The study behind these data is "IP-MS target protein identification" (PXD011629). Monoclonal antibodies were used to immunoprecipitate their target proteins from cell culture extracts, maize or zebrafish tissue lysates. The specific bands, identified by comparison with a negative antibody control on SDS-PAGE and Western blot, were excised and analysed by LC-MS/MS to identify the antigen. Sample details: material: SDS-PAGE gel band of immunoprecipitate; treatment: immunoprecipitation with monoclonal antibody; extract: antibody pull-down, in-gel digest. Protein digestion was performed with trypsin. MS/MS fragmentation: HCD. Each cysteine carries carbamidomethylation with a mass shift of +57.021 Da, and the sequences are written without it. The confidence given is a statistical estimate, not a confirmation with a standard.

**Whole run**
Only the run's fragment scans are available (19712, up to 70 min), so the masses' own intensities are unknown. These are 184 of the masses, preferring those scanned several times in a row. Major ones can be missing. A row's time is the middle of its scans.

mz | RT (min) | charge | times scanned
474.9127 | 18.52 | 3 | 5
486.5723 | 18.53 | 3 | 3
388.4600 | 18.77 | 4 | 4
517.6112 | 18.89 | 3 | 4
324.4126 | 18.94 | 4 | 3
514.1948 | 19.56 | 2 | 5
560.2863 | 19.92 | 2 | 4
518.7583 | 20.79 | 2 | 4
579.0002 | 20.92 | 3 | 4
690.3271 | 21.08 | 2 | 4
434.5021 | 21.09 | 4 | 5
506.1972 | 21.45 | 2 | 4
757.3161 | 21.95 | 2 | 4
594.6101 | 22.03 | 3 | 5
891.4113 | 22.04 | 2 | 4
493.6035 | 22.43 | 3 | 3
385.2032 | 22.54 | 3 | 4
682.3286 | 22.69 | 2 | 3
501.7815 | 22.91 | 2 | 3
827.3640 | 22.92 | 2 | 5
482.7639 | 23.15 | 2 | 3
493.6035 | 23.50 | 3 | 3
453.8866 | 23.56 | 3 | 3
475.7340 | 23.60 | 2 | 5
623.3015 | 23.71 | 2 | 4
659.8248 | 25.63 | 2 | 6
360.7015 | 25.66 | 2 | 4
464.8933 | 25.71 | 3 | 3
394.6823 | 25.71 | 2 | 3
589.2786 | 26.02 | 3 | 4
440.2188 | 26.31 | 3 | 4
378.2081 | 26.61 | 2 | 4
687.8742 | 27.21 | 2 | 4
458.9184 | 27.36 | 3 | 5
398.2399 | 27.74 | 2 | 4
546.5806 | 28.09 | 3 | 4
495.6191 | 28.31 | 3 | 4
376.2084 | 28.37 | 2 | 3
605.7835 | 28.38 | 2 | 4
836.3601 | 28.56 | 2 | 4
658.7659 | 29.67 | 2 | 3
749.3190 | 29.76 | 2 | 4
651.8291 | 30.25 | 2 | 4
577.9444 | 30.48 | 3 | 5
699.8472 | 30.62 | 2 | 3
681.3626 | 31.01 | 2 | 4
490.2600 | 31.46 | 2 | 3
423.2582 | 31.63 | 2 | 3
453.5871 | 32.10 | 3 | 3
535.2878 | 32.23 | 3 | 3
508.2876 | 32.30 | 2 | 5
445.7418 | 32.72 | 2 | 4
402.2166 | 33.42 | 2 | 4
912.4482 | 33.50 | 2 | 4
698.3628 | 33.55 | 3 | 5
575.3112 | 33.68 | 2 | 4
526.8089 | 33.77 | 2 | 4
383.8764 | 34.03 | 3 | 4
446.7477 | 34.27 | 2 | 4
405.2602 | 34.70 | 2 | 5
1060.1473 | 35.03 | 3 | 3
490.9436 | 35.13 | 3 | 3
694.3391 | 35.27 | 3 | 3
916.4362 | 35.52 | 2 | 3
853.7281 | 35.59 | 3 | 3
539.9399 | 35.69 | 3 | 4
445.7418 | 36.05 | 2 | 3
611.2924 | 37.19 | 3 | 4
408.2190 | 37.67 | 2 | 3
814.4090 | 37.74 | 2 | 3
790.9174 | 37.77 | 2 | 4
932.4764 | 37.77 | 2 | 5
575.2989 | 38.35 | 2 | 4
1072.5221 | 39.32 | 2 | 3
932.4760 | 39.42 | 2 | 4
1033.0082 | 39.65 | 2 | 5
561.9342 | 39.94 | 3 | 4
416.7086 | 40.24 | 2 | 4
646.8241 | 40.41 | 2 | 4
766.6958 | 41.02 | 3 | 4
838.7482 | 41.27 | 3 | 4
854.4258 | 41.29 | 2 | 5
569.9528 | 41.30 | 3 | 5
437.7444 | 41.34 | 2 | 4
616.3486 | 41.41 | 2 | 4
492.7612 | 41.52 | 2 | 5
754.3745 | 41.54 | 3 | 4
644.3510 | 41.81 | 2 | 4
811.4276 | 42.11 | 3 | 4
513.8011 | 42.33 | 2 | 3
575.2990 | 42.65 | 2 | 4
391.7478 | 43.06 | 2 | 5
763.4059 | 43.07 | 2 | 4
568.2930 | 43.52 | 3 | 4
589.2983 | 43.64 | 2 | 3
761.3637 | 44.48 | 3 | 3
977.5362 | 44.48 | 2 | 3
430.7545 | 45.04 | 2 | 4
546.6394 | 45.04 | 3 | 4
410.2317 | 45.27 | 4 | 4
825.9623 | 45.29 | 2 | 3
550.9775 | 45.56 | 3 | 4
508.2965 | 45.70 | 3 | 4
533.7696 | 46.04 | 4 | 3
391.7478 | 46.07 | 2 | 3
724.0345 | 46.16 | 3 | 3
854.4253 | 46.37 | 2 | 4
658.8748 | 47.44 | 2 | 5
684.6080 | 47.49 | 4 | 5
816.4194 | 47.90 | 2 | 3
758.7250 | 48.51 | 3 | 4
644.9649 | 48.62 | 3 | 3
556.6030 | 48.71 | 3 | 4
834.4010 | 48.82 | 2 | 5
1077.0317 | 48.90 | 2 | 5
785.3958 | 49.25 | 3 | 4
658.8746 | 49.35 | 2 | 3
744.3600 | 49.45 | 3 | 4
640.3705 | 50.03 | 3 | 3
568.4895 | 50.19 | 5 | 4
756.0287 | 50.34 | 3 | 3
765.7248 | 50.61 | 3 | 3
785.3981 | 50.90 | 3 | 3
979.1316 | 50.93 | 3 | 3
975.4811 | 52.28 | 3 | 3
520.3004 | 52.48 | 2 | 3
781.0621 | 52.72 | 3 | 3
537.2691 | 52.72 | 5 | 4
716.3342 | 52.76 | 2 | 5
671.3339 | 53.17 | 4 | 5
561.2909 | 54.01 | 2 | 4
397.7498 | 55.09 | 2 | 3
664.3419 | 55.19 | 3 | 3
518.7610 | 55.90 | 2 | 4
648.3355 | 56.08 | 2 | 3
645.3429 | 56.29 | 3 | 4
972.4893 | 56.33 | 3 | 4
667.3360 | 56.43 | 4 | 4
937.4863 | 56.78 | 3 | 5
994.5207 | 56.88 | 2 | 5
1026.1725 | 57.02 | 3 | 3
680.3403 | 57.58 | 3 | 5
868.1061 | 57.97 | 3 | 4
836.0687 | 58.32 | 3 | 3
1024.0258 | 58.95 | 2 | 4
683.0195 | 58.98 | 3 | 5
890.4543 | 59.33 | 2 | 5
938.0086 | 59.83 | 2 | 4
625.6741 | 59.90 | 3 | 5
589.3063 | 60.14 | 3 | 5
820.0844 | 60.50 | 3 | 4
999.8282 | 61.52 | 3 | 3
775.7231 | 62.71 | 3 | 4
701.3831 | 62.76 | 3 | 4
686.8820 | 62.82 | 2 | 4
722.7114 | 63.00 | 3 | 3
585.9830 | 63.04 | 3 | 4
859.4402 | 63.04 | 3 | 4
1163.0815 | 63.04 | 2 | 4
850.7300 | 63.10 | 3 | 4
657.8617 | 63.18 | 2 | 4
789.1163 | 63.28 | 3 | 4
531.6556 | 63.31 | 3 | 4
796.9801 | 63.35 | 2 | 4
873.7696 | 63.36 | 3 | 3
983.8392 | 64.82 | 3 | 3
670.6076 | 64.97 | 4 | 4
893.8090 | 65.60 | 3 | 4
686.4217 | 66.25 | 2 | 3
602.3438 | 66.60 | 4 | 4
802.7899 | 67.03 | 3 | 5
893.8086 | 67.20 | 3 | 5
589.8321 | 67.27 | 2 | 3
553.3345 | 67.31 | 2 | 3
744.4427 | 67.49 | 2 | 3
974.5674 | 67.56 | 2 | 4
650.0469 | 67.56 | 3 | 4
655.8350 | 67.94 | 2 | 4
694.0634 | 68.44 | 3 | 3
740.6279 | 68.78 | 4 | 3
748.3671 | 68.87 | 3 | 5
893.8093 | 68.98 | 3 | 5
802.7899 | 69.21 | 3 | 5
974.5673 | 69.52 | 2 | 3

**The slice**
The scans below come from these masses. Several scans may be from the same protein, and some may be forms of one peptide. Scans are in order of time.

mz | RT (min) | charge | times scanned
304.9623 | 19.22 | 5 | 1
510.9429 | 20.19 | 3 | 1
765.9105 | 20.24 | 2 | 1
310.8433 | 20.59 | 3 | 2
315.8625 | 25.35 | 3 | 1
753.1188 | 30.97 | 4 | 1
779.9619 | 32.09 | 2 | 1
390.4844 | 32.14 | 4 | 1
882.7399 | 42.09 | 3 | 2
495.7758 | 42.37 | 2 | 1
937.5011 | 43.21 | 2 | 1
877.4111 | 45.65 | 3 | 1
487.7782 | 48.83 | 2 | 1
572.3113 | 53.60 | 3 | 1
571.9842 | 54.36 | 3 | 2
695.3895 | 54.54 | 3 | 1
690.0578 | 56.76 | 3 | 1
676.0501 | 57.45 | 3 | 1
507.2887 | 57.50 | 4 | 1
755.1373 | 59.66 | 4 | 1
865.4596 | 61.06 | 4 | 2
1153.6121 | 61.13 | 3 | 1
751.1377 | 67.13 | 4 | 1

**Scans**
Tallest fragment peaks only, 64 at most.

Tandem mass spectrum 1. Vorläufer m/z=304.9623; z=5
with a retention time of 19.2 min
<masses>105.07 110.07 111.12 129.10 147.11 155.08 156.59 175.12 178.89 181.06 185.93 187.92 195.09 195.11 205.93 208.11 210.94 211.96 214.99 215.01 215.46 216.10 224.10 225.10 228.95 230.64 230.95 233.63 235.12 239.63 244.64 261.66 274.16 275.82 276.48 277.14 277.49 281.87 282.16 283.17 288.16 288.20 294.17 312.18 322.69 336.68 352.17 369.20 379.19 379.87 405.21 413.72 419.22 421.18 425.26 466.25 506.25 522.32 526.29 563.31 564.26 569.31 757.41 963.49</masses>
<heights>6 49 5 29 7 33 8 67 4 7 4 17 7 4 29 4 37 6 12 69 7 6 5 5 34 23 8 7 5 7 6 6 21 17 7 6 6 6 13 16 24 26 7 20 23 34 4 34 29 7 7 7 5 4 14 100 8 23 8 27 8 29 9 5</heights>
Rank 1: SQAPSHRPPPPGHR [confident]
Assigned peaks: 175.12 y1 +R; 312.18 y2 +H; 156.59 y2++; 369.20 y3 +G; 466.25 y4 +P; 233.63 y4++; 563.31 y5 +P; 282.16 y5++; 757.41 y7 +PP; 569.31 y10++ +SHR; 379.87 y10+++; 216.10 b2 +SQ; 294.17 y2-H2O; 352.17 y3-NH3; 110.07 imm. H

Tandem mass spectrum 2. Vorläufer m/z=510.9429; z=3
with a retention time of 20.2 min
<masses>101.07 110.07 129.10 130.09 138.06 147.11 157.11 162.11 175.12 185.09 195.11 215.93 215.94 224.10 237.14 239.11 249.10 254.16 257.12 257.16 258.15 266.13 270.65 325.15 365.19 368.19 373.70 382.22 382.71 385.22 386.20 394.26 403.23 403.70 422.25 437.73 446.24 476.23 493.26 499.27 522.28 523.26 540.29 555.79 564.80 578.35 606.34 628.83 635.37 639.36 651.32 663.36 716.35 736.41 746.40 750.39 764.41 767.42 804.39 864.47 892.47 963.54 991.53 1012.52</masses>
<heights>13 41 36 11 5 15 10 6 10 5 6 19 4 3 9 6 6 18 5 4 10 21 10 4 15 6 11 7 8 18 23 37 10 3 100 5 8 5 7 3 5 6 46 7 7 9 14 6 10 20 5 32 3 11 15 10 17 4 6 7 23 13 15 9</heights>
Rank 1: RPPAPSGTQVHQQK [confident]
Assigned peaks: 147.11 y1 +K; 403.23 y3 +QQ; 540.29 y4 +H; 270.65 y4++; 639.36 y5 +V; 767.42 y6 +Q; 1012.52 y9 +SGT; 254.16 b2 +RP; 422.25 b4 +PA; 606.34 b6 +PS; 663.36 b7 +G; 764.41 b8 +T; 382.71 b8++; 892.47 b9 +Q; 991.53 b10 +V; 564.80 b11++ +H; 628.83 b12++ +Q; 129.10 y1-H2O; 130.09 y1-NH3; 257.16 y2-H2O; 258.15 y2-NH3; 385.22 y3-H2O; 386.20 y3-NH3; 522.28 y4-H2O; 523.26 y4-NH3; 750.39 y6-NH3; 237.14 b2-NH3; 746.40 b8-H2O; 373.70 b8-H2O++; 437.73 b9-H2O++; 555.79 b11-H2O++; 394.26 a4; 578.35 a6; 635.37 a7; 736.41 a8; 864.47 a9; 963.54 a10; 185.09 int PS; 195.11 int PP; 257.12 int QQ; 266.13 int HQ; 365.19 int QVH; 493.26 int QVHQ; 101.07 imm. Q; 110.07 imm. H

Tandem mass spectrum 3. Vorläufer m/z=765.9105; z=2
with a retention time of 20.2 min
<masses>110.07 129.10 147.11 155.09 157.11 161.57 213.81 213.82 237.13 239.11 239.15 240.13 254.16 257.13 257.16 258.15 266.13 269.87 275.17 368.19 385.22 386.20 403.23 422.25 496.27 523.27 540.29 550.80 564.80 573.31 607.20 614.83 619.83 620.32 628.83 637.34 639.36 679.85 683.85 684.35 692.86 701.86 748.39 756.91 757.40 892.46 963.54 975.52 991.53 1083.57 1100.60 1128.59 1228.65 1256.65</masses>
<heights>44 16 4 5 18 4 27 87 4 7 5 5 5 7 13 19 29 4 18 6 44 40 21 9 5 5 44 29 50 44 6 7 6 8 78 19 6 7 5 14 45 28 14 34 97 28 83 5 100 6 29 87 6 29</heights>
The same neutral mass as scan 2, in a different charge state and at about the same time. Shared peaks include scan 2's b9, b10, b11++, b12++, y1, y3, y4 and y5.
Rank 1: RPPAPSGTQVHQQK [confident]
Assigned peaks: 147.11 y1 +K; 275.17 y2 +Q; 403.23 y3 +Q; 540.29 y4 +H; 639.36 y5 +V; 254.16 b2 +RP; 422.25 b4 +PA; 892.46 b9; 991.53 b10 +V; 496.27 b10++; 1128.59 b11 +H; 564.80 b11++; 1256.65 b12 +Q; 628.83 b12++; 692.86 b13++ +Q; 129.10 y1-H2O; 257.16 y2-H2O; 258.15 y2-NH3; 385.22 y3-H2O; 386.20 y3-NH3; 523.27 y4-NH3; 237.13 b2-NH3; 619.83 b12-H2O++; 620.32 b12-NH3++; 683.85 b13-H2O++; 684.35 b13-NH3++; 963.54 a10; 1100.60 a11; 1228.65 a12; 756.91 parent-H2O++; 757.40 parent-NH3++; 257.13 int QQ; 266.13 int HQ; 110.07 imm. H

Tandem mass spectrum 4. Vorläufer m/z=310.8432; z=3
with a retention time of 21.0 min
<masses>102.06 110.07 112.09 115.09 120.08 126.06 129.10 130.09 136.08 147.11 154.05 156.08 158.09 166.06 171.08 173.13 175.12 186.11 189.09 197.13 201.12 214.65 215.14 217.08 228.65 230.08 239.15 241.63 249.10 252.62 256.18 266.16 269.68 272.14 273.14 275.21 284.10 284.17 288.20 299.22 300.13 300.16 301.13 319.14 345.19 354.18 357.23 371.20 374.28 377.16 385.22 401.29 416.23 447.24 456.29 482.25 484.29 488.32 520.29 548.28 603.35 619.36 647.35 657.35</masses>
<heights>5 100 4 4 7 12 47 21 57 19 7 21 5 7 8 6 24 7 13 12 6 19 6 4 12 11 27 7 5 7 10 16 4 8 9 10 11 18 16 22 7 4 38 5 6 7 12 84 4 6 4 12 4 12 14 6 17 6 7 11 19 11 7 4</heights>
Rank 1: VRDLYHK [confident]
Assigned peaks: 147.11 y1 +K; 284.17 y2 +H; 447.24 y3 +Y; 416.23 y6++ +RDL; 256.18 b2 +VR; 371.20 b3 +D; 186.11 b3++; 484.29 b4 +L; 647.35 b5 +Y; 129.10 y1-H2O; 130.09 y1-NH3; 266.16 y2-H2O; 239.15 b2-NH3; 354.18 b3-NH3; 456.29 a4; 619.36 a5; 272.14 int RD; 273.14 int YH-CO; 301.13 int YH; 385.22 int RDL; 548.28 int RDLY; 110.07 imm. H; 112.09 imm. R-NH3; 136.08 imm. Y

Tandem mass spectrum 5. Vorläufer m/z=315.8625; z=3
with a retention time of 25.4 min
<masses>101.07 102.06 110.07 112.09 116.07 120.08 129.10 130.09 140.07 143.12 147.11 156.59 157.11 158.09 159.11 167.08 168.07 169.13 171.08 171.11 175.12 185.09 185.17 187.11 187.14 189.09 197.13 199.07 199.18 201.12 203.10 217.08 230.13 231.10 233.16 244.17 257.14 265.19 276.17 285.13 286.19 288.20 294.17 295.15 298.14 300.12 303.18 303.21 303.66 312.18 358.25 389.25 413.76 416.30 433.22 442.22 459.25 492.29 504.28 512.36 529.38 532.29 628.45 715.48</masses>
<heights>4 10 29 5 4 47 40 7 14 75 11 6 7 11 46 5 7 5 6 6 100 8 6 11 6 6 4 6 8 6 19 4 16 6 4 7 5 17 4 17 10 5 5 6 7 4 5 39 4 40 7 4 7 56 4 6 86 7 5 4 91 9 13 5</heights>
Rank 1: TESVLIKR [confident]
Assigned peaks: 175.12 y1 +R; 303.21 y2 +K; 416.30 y3 +I; 529.38 y4 +L; 265.19 y4++; 628.45 y5 +V; 715.48 y6 +S; 358.25 y6++; 231.10 b2 +TE; 157.11 y1-H2O; 158.09 y1-NH3; 286.19 y2-NH3; 512.36 y4-NH3; 413.76 y7-H2O++; 300.12 b3-H2O; 203.10 a2; 102.06 imm. E; 112.09 imm. R-NH3

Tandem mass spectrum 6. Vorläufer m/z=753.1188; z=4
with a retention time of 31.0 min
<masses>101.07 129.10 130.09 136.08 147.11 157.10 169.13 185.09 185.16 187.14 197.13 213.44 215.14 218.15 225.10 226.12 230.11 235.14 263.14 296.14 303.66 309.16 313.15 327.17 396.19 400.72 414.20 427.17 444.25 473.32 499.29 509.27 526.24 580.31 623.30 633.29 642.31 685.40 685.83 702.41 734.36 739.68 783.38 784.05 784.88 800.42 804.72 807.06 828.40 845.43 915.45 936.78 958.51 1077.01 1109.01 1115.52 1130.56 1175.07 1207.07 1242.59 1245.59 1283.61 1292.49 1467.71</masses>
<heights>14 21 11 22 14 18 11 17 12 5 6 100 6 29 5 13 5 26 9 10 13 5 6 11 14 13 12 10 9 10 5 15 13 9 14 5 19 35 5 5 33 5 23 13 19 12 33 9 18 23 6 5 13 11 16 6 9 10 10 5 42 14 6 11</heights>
Rank 1: SPQTLAPVGEDAM[+15.9949]KTPSPAAEDAREPEAK [confident]
Assigned peaks: 147.11 y1 +K; 218.15 y2 +A; 444.25 y4 +PE; 800.42 y7 +ARE; 400.72 y7++; 915.45 y8 +D; 1115.52 y10 +AE; 1283.61 y12 +PA; 642.31 y12++; 685.83 y13++ +S; 1467.71 y14 +P; 734.36 y14++; 784.88 y15++ +T; 804.72 y23+++; 828.40 y24+++ +A; 185.09 b2 +SP; 313.15 b3 +Q; 414.20 b4 +T; 129.10 y1-H2O; 130.09 y1-NH3; 509.27 b5-H2O; 580.31 b6-H2O; 157.10 a2; 309.16 int PQT-H2O; 327.17 int PQT; 101.07 imm. Q

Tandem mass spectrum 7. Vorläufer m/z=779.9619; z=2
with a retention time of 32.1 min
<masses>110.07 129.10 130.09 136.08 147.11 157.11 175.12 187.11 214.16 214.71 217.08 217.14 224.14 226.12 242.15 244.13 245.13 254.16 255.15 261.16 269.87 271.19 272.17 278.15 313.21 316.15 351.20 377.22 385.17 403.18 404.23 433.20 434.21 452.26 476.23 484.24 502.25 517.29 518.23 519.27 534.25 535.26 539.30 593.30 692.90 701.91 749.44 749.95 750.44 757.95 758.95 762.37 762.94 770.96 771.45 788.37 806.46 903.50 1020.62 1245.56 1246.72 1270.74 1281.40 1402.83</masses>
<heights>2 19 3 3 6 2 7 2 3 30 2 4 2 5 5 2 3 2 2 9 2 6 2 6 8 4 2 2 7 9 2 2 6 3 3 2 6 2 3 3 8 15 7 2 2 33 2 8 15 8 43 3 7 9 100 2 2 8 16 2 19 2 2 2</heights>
Rank 1: RRPEPIIPVTQPR [confident]
Assigned peaks: 175.12 y1 +R; 272.17 y2 +P; 1020.62 y9; 1246.72 y11 +PE; 1402.83 y12 +R; 701.91 y12++; 313.21 b2 +RR; 539.30 b4 +PE; 749.44 b6 +PI; 692.90 b12++; 157.11 y1-H2O; 254.16 y2-H2O; 255.15 y2-NH3; 770.96 parent-H2O++; 771.45 parent-NH3++; 226.12 int QP

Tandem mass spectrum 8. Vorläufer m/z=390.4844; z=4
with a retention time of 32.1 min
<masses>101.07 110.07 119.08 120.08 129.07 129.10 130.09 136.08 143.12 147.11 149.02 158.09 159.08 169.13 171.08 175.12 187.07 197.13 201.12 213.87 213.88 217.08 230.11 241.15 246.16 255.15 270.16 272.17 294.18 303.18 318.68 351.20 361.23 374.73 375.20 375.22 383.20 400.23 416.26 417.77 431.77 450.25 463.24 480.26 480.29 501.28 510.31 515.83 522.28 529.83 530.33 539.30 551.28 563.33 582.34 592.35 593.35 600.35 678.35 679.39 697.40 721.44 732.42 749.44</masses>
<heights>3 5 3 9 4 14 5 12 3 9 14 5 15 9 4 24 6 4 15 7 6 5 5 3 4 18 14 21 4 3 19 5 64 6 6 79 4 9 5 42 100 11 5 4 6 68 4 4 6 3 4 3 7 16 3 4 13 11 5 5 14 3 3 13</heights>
Same neutral mass as scan 7, in a different charge state and at about the same time. Recurring here: that scan's b4, b6, y1 and y2.
Rank 1: RRPEPIIPVTQPR [confident]
Assigned peaks: 175.12 y1 +R; 272.17 y2 +P; 400.23 y3 +Q; 501.28 y4 +T; 600.35 y5 +V; 697.40 y6 +P; 539.30 b4; 270.16 b4++; 318.68 b5++ +P; 749.44 b6 +I; 375.22 b6++; 431.77 b7++ +I; 480.29 b8++ +P; 529.83 b9++ +V; 158.09 y1-NH3; 255.15 y2-NH3; 383.20 y3-NH3; 582.34 y5-H2O; 679.39 y6-H2O; 522.28 b4-NH3; 732.42 b6-NH3; 721.44 a6; 169.13 int PV-CO; 197.13 int PV; 201.12 int VT; 230.11 int TQ; 480.26 int RPEP; 101.07 imm. Q; 530.33 b9++ isotope

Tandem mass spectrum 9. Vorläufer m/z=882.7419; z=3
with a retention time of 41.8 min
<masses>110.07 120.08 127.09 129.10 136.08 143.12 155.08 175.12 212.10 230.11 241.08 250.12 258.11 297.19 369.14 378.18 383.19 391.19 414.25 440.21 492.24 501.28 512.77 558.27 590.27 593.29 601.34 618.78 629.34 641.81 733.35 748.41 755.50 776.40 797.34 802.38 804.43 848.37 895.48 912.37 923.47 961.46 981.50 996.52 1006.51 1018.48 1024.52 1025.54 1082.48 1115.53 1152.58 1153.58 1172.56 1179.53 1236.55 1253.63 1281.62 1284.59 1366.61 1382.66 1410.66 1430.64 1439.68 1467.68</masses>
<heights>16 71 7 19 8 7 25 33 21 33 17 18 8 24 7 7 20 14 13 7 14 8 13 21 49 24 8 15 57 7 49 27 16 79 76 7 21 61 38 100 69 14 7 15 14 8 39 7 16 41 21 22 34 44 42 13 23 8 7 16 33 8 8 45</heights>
Rank 1: RSVASQFFTQEEGPGIDGM[+15.9949]TTSER [confident]
Assigned peaks: 175.12 y1 +R; 391.19 y3 +SE; 492.24 y4 +T; 593.29 y5 +T; 797.34 y7 +GM[+15.9949]; 912.37 y8 +D; 1082.48 y10 +GI; 1179.53 y11 +P; 590.27 y11++; 1236.55 y12 +G; 618.78 y12++; 414.25 b4; 501.28 b5 +S; 629.34 b6 +Q; 776.40 b7 +F; 923.47 b8 +F; 1024.52 b9 +T; 512.77 b9++; 1152.58 b10 +Q; 1281.62 b11 +E; 1410.66 b12 +E; 1467.68 b13 +G; 733.35 y7-CH4SO; 848.37 y8-CH4SO; 961.46 y9-CH4SO; 1018.48 y10-CH4SO; 1115.53 y11-CH4SO; 558.27 y11-CH4SO++; 1172.56 y12-CH4SO; 1430.64 y14-CH4SO; 1006.51 b9-H2O; 802.38 b15-H2O++; 601.34 a6; 748.41 a7; 895.48 a8; 996.52 a9; 1253.63 a11; 1382.66 a12; 1439.68 a13; 127.09 int GP-CO; 155.08 int GP; 212.10 int GPG; 230.11 int TQ; 258.11 int QE; 383.19 int PGID; 440.21 int PGIDG; 120.08 imm. F; 1153.58 b10 isotope

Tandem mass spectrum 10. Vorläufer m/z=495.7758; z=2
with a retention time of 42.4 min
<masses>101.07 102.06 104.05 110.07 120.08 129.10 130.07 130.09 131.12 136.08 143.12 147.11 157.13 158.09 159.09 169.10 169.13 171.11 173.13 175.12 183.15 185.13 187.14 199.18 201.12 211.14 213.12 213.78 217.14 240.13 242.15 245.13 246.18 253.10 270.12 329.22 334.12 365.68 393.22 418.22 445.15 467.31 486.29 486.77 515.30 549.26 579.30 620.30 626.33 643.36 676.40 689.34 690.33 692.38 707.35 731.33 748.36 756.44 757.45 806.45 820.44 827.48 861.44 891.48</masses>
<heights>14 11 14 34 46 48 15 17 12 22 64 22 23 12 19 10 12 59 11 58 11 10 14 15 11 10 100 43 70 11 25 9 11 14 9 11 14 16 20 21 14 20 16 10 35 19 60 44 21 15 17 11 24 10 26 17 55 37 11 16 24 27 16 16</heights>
Rank 1: VALQWM[+15.9949]VK [confident]
Assigned peaks: 147.11 y1 +K; 246.18 y2 +V; 393.22 y3 +M[+15.9949]; 579.30 y4 +W; 707.35 y5 +Q; 820.44 y6 +L; 891.48 y7 +A; 171.11 b2 +VA; 129.10 y1-H2O; 130.09 y1-NH3; 329.22 y3-CH4SO; 515.30 y4-CH4SO; 643.36 y5-CH4SO; 690.33 y5-NH3; 756.44 y6-CH4SO; 827.48 y7-CH4SO; 143.12 a2; 486.77 parent-H2O++; 101.07 imm. Q; 104.05 imm. M; 159.09 imm. W

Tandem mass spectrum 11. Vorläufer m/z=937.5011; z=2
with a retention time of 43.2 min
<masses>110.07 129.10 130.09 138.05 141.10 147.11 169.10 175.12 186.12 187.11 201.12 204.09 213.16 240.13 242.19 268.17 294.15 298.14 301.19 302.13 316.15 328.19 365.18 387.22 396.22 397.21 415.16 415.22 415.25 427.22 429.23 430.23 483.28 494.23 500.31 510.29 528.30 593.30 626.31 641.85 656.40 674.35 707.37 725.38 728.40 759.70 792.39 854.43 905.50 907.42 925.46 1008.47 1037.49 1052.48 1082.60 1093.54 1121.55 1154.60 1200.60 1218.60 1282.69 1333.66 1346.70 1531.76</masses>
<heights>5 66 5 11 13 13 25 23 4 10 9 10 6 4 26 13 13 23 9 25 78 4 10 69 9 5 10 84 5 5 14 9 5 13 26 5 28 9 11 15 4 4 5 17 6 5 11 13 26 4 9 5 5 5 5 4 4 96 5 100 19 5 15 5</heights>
Rank 1: LSDVLKPLTDAQVEAM[+15.9949]K [confident]
Assigned peaks: 147.11 y1 +K; 294.15 y2 +M[+15.9949]; 365.18 y3 +A; 494.23 y4 +E; 593.30 y5 +V; 792.39 y7 +AQ; 907.42 y8 +D; 1008.47 y9 +T; 1121.55 y10 +L; 1218.60 y11 +P; 1346.70 y12 +K; 201.12 b2 +LS; 316.15 b3 +D; 415.22 b4 +V; 528.30 b5 +L; 656.40 b6 +K; 129.10 y1-H2O; 130.09 y1-NH3; 301.19 y3-CH4SO; 430.23 y4-CH4SO; 728.40 y7-CH4SO; 1154.60 y11-CH4SO; 1200.60 y11-H2O; 1282.69 y12-CH4SO; 298.14 b3-H2O; 397.21 b4-H2O; 510.29 b5-H2O; 387.22 a4; 500.31 a5; 905.50 parent-CH4SO++; 213.16 int VL; 242.19 int LK; 302.13 int SDV; 328.19 int DVL; 427.22 int PLTD; 626.31 int PLTDAQ

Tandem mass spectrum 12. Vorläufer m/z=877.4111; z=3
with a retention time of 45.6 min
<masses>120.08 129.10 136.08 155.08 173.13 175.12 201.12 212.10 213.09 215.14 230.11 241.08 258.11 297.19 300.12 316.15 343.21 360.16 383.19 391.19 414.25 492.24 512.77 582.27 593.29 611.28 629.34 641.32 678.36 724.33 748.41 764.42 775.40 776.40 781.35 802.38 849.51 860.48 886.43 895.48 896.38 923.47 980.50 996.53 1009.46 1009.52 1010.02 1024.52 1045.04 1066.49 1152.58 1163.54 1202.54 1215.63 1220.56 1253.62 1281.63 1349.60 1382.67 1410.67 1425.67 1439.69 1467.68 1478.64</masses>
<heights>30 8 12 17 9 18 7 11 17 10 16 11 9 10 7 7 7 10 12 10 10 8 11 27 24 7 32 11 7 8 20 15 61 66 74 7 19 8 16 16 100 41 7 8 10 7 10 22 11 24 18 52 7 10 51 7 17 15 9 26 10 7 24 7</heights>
Compared with scan 9, the neutral mass is about 15.99 Da lighter. The peaks in common include that scan's b10, b11, b12, b13, y1, y3, y4 and y5. Shifted by that mass, divided by the ion's charge: that scan's y7 to 781.35, y8 to 896.38, y10 to 1066.49, y11 to 1163.54, y11++ to 582.27.
Rank 1: RSVASQFFTQEEGPGIDGMTTSER [confident]
Assigned peaks: 175.12 y1 +R; 391.19 y3 +SE; 492.24 y4 +T; 593.29 y5 +T; 724.33 y6 +M; 781.35 y7 +G; 896.38 y8 +D; 1009.46 y9 +I; 1066.49 y10 +G; 1163.54 y11 +P; 582.27 y11++; 1220.56 y12 +G; 1349.60 y13 +E; 1478.64 y14 +E; 343.21 b3 +RSV; 414.25 b4 +A; 629.34 b6 +SQ; 776.40 b7 +F; 923.47 b8 +F; 1024.52 b9 +T; 512.77 b9++; 1152.58 b10 +Q; 1281.63 b11 +E; 641.32 b11++; 1410.67 b12 +E; 1467.68 b13 +G; 1202.54 y12-H2O; 802.38 b15-H2O++; 748.41 a7; 895.48 a8; 996.53 a9; 1382.67 a12; 1439.69 a13; 155.08 int GP; 212.10 int GPG; 230.11 int TQ; 258.11 int QE; 383.19 int PGID; 120.08 imm. F

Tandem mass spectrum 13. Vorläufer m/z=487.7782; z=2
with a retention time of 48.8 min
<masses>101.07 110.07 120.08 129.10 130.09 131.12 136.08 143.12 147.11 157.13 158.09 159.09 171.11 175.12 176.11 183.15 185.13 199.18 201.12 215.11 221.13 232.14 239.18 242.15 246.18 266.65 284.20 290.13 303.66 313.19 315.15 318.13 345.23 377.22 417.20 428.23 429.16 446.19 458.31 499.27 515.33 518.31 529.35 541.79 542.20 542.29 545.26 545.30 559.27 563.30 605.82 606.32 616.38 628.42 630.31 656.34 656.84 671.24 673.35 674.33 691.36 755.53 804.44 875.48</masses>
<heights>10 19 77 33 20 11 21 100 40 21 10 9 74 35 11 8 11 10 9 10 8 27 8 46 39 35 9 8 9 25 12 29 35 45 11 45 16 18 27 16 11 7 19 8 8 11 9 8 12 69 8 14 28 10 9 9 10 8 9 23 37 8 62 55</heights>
Against scan 10, this peptide measures about 16.00 Da lighter. The peaks in common include scan 10's b2, y1 and y2. Shifted by that mass: that scan's y3 to 377.22, y4 to 563.30, y5 to 691.36, y6 to 804.44, y7 to 875.48.
Rank 1: VALQWMVK [confident]
Assigned peaks: 147.11 y1 +K; 246.18 y2 +V; 377.22 y3 +M; 563.30 y4 +W; 691.36 y5 +Q; 804.44 y6 +L; 875.48 y7 +A; 171.11 b2 +VA; 284.20 b3 +L; 129.10 y1-H2O; 130.09 y1-NH3; 674.33 y5-NH3; 143.12 a2; 313.19 int ALQ; 417.20 int WMV; 428.23 int LQW; 446.19 int QWM; 499.27 int ALQW; 545.26 int QWMV; 559.27 int LQWM; 101.07 imm. Q; 159.09 imm. W

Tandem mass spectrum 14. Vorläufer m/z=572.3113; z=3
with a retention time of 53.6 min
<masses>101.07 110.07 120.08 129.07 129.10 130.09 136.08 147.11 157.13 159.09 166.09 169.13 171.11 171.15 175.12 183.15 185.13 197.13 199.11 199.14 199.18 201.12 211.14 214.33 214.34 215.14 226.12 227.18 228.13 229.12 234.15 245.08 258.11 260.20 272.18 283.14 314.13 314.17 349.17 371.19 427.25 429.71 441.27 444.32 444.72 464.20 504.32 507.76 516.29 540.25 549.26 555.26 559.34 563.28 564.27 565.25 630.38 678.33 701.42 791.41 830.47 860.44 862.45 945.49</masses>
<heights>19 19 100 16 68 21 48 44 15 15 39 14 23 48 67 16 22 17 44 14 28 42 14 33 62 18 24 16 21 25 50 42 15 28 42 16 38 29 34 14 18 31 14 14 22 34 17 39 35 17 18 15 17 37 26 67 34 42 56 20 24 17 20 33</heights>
Rank 1: VVDLLNQAALITN[+0.9840]DSK [confident]
Assigned peaks: 147.11 y1 +K; 234.15 y2 +S; 349.17 y3 +D; 464.20 y4 +N[+0.9840]; 565.25 y5 +T; 678.33 y6 +I; 791.41 y7 +L; 862.45 y8 +A; 199.14 b2 +VV; 314.17 b3 +D; 427.25 b4 +L; 129.10 y1-H2O; 130.09 y1-NH3; 166.09 y3-H2O++; 171.15 a2; 441.27 int VDLL; 101.07 imm. Q

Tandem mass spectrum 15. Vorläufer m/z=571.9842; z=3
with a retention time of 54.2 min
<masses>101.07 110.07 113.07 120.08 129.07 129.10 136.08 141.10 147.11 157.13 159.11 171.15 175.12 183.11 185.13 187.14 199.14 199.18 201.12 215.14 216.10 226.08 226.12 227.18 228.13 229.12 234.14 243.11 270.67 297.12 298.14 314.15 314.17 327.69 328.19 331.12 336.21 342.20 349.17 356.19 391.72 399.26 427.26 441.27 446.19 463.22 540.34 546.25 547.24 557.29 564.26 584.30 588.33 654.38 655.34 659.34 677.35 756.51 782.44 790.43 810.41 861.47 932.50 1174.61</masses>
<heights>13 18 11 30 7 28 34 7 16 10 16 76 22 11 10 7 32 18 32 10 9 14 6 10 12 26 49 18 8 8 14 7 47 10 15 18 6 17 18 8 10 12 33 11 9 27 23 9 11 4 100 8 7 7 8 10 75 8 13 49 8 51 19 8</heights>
Against scan 14, the neutral mass is about 0.98 Da lighter. Recurring here: that scan's b2, b3, b4, y1, y2 and y3. Shifted by that mass: scan 14's y4 to 463.22, y5 to 564.26, y6 to 677.35, y7 to 790.43, y8 to 861.47.
Rank 1: VVDLLNQAALITNDSK [confident]
Assigned peaks: 147.11 y1 +K; 234.14 y2 +S; 349.17 y3 +D; 463.22 y4 +N; 564.26 y5 +T; 677.35 y6 +I; 790.43 y7 +L; 861.47 y8 +A; 932.50 y9 +A; 1174.61 y11 +NQ; 199.14 b2 +VV; 314.17 b3 +D; 427.26 b4 +L; 540.34 b5 +L; 654.38 b6 +N; 782.44 b7 +Q; 129.10 y1-H2O; 446.19 y4-NH3; 546.25 y5-H2O; 547.24 y5-NH3; 659.34 y6-H2O; 171.15 a2; 399.26 a4; 157.13 int AL-CO; 185.13 int AL; 187.14 int IT-CO; 199.18 int LL-CO; 201.12 int DL-CO; 215.14 int IT; 216.10 int TN; 227.18 int LL; 228.13 int LN; 229.12 int DL; 243.11 int NQ; 314.15 int NQA; 328.19 int VDL; 331.12 int TND; 342.20 int DLL; 356.19 int LNQ; 441.27 int VDLL; 101.07 imm. Q

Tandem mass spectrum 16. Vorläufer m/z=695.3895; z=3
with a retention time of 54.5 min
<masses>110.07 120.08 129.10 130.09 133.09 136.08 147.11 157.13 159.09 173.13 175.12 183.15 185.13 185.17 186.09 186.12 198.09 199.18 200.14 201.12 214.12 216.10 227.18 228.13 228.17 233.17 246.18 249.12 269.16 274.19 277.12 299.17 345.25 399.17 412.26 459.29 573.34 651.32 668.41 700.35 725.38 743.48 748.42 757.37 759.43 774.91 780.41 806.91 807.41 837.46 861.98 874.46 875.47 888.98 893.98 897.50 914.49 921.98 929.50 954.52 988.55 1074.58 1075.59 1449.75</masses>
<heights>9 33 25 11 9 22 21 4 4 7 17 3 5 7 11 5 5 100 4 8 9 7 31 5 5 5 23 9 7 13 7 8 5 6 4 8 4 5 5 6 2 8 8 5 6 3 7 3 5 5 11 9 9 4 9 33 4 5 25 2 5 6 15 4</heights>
Rank 1: LIANLNM[+15.9949]LLRDENVNVVK [fairly confident]
Assigned peaks: 147.11 y1 +K; 246.18 y2 +V; 345.25 y3 +V; 173.13 y3++; 459.29 y4 +N; 780.41 y13++; 893.98 y15++ +NL; 929.50 y16++ +A; 227.18 b2 +LI; 412.26 b4 +AN; 129.10 y1-H2O; 130.09 y1-NH3; 228.17 y2-H2O; 748.42 y13-CH4SO++; 861.98 y15-CH4SO++; 897.50 y16-CH4SO++; 199.18 a2; 299.17 int IAN

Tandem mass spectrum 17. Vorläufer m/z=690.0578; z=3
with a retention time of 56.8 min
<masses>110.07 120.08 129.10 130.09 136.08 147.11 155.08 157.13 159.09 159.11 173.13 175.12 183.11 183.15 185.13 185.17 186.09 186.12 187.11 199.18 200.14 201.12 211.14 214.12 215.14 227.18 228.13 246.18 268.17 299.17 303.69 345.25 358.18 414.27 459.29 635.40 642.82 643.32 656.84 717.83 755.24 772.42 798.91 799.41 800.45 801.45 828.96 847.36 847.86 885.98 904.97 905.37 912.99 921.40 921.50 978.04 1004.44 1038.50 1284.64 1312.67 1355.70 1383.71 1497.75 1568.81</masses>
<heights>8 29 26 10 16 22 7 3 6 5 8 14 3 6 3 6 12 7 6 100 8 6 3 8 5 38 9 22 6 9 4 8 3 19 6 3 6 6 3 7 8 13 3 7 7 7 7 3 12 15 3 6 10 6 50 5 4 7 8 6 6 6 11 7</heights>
Compared with scan 16, this peptide measures about 16.00 Da lighter. The peaks in common include scan 16's b2, y1, y2, y3, y3++ and y4. Shifted by that mass, divided by the ion's charge: scan 16's y13++ to 772.42, y15++ to 885.98, y16++ to 921.50.
Rank 1: LIANLNMLLRDENVNVVK [confident]
Assigned peaks: 147.11 y1 +K; 246.18 y2 +V; 345.25 y3 +V; 173.13 y3++; 459.29 y4 +N; 801.45 y7 +ENV; 772.42 y13++; 828.96 y14++ +L; 885.98 y15++ +N; 921.50 y16++ +A; 978.04 y17++ +I; 227.18 b2 +LI; 129.10 y1-H2O; 130.09 y1-NH3; 912.99 y16-NH3++; 199.18 a2; 157.13 int IA-CO; 185.13 int IA; 186.09 int AN; 186.12 int NV-CO; 200.14 int NL-CO; 214.12 int NV; 228.13 int NL; 299.17 int IAN

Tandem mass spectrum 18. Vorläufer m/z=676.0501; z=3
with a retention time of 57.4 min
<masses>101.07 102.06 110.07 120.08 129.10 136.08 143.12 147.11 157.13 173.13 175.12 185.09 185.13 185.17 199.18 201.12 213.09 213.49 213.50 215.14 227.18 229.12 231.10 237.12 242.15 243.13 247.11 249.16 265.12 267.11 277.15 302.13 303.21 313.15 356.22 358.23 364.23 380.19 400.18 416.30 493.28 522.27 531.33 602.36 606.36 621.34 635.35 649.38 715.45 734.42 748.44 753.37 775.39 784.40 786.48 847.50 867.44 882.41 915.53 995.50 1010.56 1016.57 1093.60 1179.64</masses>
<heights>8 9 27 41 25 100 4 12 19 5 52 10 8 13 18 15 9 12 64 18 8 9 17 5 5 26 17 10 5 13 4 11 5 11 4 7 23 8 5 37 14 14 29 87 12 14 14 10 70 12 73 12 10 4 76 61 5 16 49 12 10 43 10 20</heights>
Rank 1: LIHELAAVYTEAIADIKR [confident]
Assigned peaks: 175.12 y1 +R; 303.21 y2 +K; 416.30 y3 +I; 531.33 y4 +D; 602.36 y5 +A; 715.45 y6 +I; 358.23 y6++; 786.48 y7 +A; 915.53 y8 +E; 1016.57 y9 +T; 1179.64 y10 +Y; 227.18 b2 +LI; 364.23 b3 +H; 493.28 b4 +E; 606.36 b5 +L; 748.44 b7 +AA; 847.50 b8 +V; 1010.56 b9 +Y; 1093.60 b10-H2O; 199.18 a2; 157.13 int LA-CO; 185.13 int LA; 201.12 int DI-CO; 213.09 int TE-H2O; 215.14 int EL-CO; 229.12 int DI; 231.10 int TE; 237.12 int YT-CO; 242.15 int AAV; 243.13 int EL; 247.11 int YT-H2O; 265.12 int YT; 267.11 int HE; 302.13 int TEA; 380.19 int IHE; 102.06 imm. E; 110.07 imm. H; 136.08 imm. Y

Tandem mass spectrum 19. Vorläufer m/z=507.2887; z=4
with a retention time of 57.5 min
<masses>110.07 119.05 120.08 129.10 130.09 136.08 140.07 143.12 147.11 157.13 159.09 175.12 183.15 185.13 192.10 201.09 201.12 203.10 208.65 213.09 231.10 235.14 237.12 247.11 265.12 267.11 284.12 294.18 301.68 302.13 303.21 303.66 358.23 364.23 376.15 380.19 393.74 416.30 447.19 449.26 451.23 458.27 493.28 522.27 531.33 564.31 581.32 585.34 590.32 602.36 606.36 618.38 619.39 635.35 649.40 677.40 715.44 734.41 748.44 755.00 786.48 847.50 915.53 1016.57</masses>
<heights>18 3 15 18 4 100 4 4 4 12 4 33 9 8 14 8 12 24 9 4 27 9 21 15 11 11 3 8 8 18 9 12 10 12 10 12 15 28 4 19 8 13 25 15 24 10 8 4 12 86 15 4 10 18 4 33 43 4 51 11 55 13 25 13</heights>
The same neutral mass as scan 18, at another charge and at about the same time. Recurring here: that scan's y3, y4, y5, y6, y6++, y7, y8 and y9.
Rank 1: LIHELAAVYTEAIADIKR [confident]
Assigned peaks: 175.12 y1 +R; 303.21 y2 +K; 416.30 y3 +I; 208.65 y3++; 531.33 y4 +D; 602.36 y5 +A; 301.68 y5++; 715.44 y6 +I; 358.23 y6++; 786.48 y7 +A; 393.74 y7++; 915.53 y8 +E; 458.27 y8++; 1016.57 y9 +T; 590.32 y10++ +Y; 364.23 b3 +LIH; 493.28 b4 +E; 606.36 b5 +L; 677.40 b6 +A; 748.44 b7 +A; 847.50 b8 +V; 585.34 y5-NH3; 449.26 y8-H2O++; 581.32 y10-H2O++; 649.40 a6; 157.13 int LA-CO; 185.13 int LA; 201.09 int EA; 203.10 int TE-CO; 213.09 int TE-H2O; 231.10 int TE; 237.12 int YT-CO; 247.11 int YT-H2O; 265.12 int YT; 267.11 int HE; 284.12 int TEA-H2O; 302.13 int TEA; 380.19 int IHE; 451.23 int HELA; 110.07 imm. H; 136.08 imm. Y

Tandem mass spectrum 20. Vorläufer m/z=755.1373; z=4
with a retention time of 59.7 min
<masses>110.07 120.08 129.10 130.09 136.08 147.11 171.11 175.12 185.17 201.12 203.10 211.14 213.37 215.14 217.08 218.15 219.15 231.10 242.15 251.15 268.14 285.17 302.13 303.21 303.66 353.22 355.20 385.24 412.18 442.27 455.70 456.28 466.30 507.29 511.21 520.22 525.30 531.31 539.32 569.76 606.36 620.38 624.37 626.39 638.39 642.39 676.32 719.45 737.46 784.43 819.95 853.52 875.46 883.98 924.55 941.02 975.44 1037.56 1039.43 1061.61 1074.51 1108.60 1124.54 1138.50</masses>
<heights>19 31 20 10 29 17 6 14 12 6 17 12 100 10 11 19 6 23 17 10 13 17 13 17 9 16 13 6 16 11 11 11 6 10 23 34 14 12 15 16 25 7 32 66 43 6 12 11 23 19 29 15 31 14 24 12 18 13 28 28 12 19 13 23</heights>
Rank 1: QRPM[+15.9949]FM[+15.9949]SEVIQAYETLHANLPPTLAK [confident]
Assigned peaks: 147.11 y1 +K; 218.15 y2 +A; 626.39 y6; 853.52 y8 +NL; 924.55 y9 +A; 1061.61 y10 +H; 531.31 y10++; 784.43 y14++; 819.95 y15++ +A; 883.98 y16++ +Q; 285.17 b2 +QR; 676.32 b5 +PM[+15.9949]F; 412.18 b6++ +M[+15.9949]; 455.70 b7++ +S; 1039.43 b8 +E; 520.22 b8++; 1138.50 b9 +V; 569.76 b9++; 129.10 y1-H2O; 130.09 y1-NH3; 201.12 y2-NH3; 875.46 y16-NH3++; 268.14 b2-NH3; 975.44 b8-CH4SO; 511.21 b8-H2O++; 1074.51 b9-CH4SO; 203.10 int ET-CO; 211.14 int LP; 215.14 int TL; 217.08 int SE; 231.10 int ET; 242.15 int IQ; 251.15 int LH; 110.07 imm. H; 120.08 imm. F; 136.08 imm. Y

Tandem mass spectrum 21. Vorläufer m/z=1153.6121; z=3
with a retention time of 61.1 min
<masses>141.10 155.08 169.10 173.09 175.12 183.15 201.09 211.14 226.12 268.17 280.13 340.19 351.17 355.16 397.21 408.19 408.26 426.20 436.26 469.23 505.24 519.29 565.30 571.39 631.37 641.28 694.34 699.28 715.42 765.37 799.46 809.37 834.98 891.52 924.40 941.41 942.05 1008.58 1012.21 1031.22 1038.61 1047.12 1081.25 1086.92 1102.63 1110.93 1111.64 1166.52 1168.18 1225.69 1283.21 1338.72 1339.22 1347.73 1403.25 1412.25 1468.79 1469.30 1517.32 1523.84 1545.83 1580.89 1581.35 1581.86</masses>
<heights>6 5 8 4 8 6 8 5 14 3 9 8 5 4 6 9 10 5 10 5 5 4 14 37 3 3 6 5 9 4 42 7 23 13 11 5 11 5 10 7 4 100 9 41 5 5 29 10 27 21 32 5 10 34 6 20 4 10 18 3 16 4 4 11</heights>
Rank 1: EAPAGPLEEDDLEPLTLAPAPAPRPPQDLIGLR [confident]
Assigned peaks: 175.12 y1 +R; 571.39 y5; 1008.58 y9; 631.37 y11++ +PR; 715.42 y13++ +PA; 799.46 y15++ +PA; 834.98 y16++ +A; 891.52 y17++ +L; 942.05 y18++ +T; 1047.12 y20++ +PL; 1111.64 y21++ +E; 1168.18 y22++ +L; 1225.69 y23++ +D; 1283.21 y24++ +D; 1347.73 y25++ +E; 1412.25 y26++ +E; 1468.79 y27++ +L; 1517.32 y28++ +P; 1545.83 y29++ +G; 1581.35 y30++ +A; 1086.92 y31+++ +P; 201.09 b2 +EA; 426.20 b5 +PAG; 765.37 b8 +PLE; 1580.89 y15-NH3; 1038.61 y20-NH3++; 1102.63 y21-H2O++; 1338.72 y25-H2O++; 1339.22 y25-NH3++; 1403.25 y26-H2O++; 280.13 b3-H2O; 351.17 b4-H2O; 408.19 b5-H2O; 505.24 b6-H2O; 173.09 a2; 141.10 int AP-CO; 155.08 int GP; 169.10 int AP; 183.15 int PL-CO; 211.14 int PL; 226.12 int PQ; 268.17 int GPL; 340.19 int PLE; 397.21 int GPLE; 436.26 int PAGPL; 469.23 int PLEE; 565.30 int PAGPLE; 699.28 int PLEEDD; 1469.30 y27++ isotope; 1581.86 y30++ isotope

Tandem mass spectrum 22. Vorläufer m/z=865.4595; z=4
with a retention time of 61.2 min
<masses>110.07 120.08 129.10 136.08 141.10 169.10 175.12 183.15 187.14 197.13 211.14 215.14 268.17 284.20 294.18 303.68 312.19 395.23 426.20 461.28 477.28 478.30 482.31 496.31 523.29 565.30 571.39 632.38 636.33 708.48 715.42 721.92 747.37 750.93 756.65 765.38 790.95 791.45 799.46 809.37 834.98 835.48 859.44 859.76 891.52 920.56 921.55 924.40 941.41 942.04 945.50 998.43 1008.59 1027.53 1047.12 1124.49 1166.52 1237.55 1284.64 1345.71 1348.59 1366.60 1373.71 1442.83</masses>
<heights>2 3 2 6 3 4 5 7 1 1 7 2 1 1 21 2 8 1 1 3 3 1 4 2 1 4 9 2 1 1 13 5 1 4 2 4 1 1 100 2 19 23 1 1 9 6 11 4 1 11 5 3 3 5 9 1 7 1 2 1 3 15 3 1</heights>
Same neutral mass as scan 21, in a different charge state and at about the same time. The peaks in common include scan 21's y5, y9, y13++, y15++, y16++, y17++, y18++ and y20++.
Rank 1: EAPAGPLEEDDLEPLTLAPAPAPRPPQDLIGLR [fairly confident]
Assigned peaks: 175.12 y1 +R; 571.39 y5; 1008.59 y9; 715.42 y13++; 477.28 y13+++; 750.93 y14++ +A; 799.46 y15++ +P; 834.98 y16++ +A; 891.52 y17++ +L; 942.04 y18++ +T; 1047.12 y20++ +PL; 426.20 b5; 636.33 b7 +PL; 765.38 b8 +E; 1124.49 b11 +EDD; 1237.55 b12 +L; 1366.60 b13 +E; 790.95 y15-NH3++; 747.37 b8-H2O; 1348.59 b13-H2O; 141.10 int AP-CO; 169.10 int AP; 183.15 int PL-CO; 187.14 int LT-CO; 197.13 int LT-H2O; 211.14 int PL; 215.14 int LT; 268.17 int GPL; 284.20 int LIG; 294.18 int PLT-H2O; 312.19 int PLT; 496.31 int PLTLA; 565.30 int PAGPLE; 791.45 y15-NH3++ isotope; 835.48 y16++ isotope

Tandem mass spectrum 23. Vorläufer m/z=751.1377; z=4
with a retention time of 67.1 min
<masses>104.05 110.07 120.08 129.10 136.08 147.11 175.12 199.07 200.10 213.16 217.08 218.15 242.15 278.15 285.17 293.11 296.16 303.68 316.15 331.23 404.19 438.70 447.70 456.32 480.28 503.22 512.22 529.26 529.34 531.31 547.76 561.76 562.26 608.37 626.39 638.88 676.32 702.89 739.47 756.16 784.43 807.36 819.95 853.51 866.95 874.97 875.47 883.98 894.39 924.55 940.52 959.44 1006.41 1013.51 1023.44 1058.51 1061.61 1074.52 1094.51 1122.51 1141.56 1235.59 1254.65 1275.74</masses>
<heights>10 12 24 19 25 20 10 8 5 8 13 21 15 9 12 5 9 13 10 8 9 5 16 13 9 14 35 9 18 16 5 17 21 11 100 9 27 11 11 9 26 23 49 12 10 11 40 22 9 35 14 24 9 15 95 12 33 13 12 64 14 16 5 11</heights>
Against scan 20, this peptide measures about 16.00 Da lighter. The peaks in common include that scan's y6, y8, y9, y10, y10++, y14++, y15++ and y16++. Moved by the same mass, divided by the ion's charge: that scan's b6++ to 404.19, b7++ to 447.70, b8 to 1023.44, b8++ to 512.22, b9 to 1122.51.
Rank 1: QRPM[+15.9949]FMSEVIQAYETLHANLPPTLAK [confident]
Assigned peaks: 147.11 y1 +K; 218.15 y2 +A; 331.23 y3 +L; 529.34 y5 +PT; 626.39 y6 +P; 739.47 y7 +L; 853.51 y8 +N; 924.55 y9 +A; 1061.61 y10 +H; 531.31 y10++; 1275.74 y12 +TL; 702.89 y13++ +E; 784.43 y14++ +Y; 819.95 y15++ +A; 883.98 y16++ +Q; 940.52 y17++ +I; 285.17 b2 +QR; 529.26 b4 +PM[+15.9949]; 676.32 b5 +F; 807.36 b6 +M; 404.19 b6++; 894.39 b7 +S; 447.70 b7++; 1023.44 b8 +E; 512.22 b8++; 1122.51 b9 +V; 561.76 b9++; 1235.59 b10 +I; 129.10 y1-H2O; 608.37 y6-H2O; 874.97 y16-H2O++; 875.47 y16-NH3++; 438.70 b7-H2O++; 959.44 b8-CH4SO; 1006.41 b8-NH3; 503.22 b8-H2O++; 1058.51 b9-CH4SO; 1094.51 a9; 199.07 int SE-H2O; 200.10 int QA; 213.16 int VI; 217.08 int SE; 242.15 int IQ; 278.15 int PPT-H2O; 293.11 int YE; 296.16 int PPT; 316.15 int SEV; 480.28 int PPTLA; 104.05 imm. M; 110.07 imm. H; 120.08 imm. F; 136.08 imm. Y; 562.26 b9++ isotope

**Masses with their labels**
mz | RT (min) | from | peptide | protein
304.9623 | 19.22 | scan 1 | SQAPSHRPPPPGHR | CD2
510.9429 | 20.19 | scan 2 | RPPAPSGTQVHQQK | CD2
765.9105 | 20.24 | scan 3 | RPPAPSGTQVHQQK | CD2
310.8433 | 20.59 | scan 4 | VRDLYHK | SYMPK
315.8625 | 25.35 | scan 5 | TESVLIKR | SYMPK
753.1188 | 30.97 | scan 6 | SPQTLAPVGEDAM[+15.9949]KTPSPAAEDAREPEAK | SYMPK
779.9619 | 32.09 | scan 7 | RRPEPIIPVTQPR | SYMPK
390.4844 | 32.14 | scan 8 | RRPEPIIPVTQPR | SYMPK
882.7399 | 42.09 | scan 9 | RSVASQFFTQEEGPGIDGM[+15.9949]TTSER | SYMPK
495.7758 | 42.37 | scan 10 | VALQWM[+15.9949]VK | SYMPK
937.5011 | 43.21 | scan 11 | LSDVLKPLTDAQVEAM[+15.9949]K | SYMPK
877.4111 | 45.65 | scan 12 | RSVASQFFTQEEGPGIDGMTTSER | SYMPK
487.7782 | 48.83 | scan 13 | VALQWMVK | SYMPK
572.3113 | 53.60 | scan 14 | VVDLLNQAALITN[+0.9840]DSK | SYMPK
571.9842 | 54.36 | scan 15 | VVDLLNQAALITNDSK | SYMPK
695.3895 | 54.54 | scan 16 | LIANLNM[+15.9949]LLRDENVNVVK | SYMPK
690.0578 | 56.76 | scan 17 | LIANLNMLLRDENVNVVK | SYMPK
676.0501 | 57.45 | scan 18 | LIHELAAVYTEAIADIKR | SYMPK
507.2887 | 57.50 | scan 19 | LIHELAAVYTEAIADIKR | SYMPK
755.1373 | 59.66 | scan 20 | QRPM[+15.9949]FM[+15.9949]SEVIQAYETLHANLPPTLAK | SYMPK
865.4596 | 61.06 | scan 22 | EAPAGPLEEDDLEPLTLAPAPAPRPPQDLIGLR | SYMPK
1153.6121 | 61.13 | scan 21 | EAPAGPLEEDDLEPLTLAPAPAPRPPQDLIGLR | SYMPK
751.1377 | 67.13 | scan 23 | QRPM[+15.9949]FMSEVIQAYETLHANLPPTLAK | SYMPK

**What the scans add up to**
- Scans 1, 2 and 3: 2 peptides of T-cell surface antigen CD2 (CD2, P06729, Homo sapiens). These scans cover residues 290-303 and 311-324 of its 351 residues.
- Scans 4, 5, 6, 7, 8, 9, 10, 11, 12, 13, 14, 15, 16, 17, 18, 19, 20, 21, 22 and 23: 12 peptides of Symplekin (SYMPK, Q92797, Homo sapiens). These scans cover residues 12-51, 110-127, 139-146, 266-291, 484-491, 521-533, 546-562, 804-821, 877-883, 1110-1142 and 1243-1271 of its 1274 residues.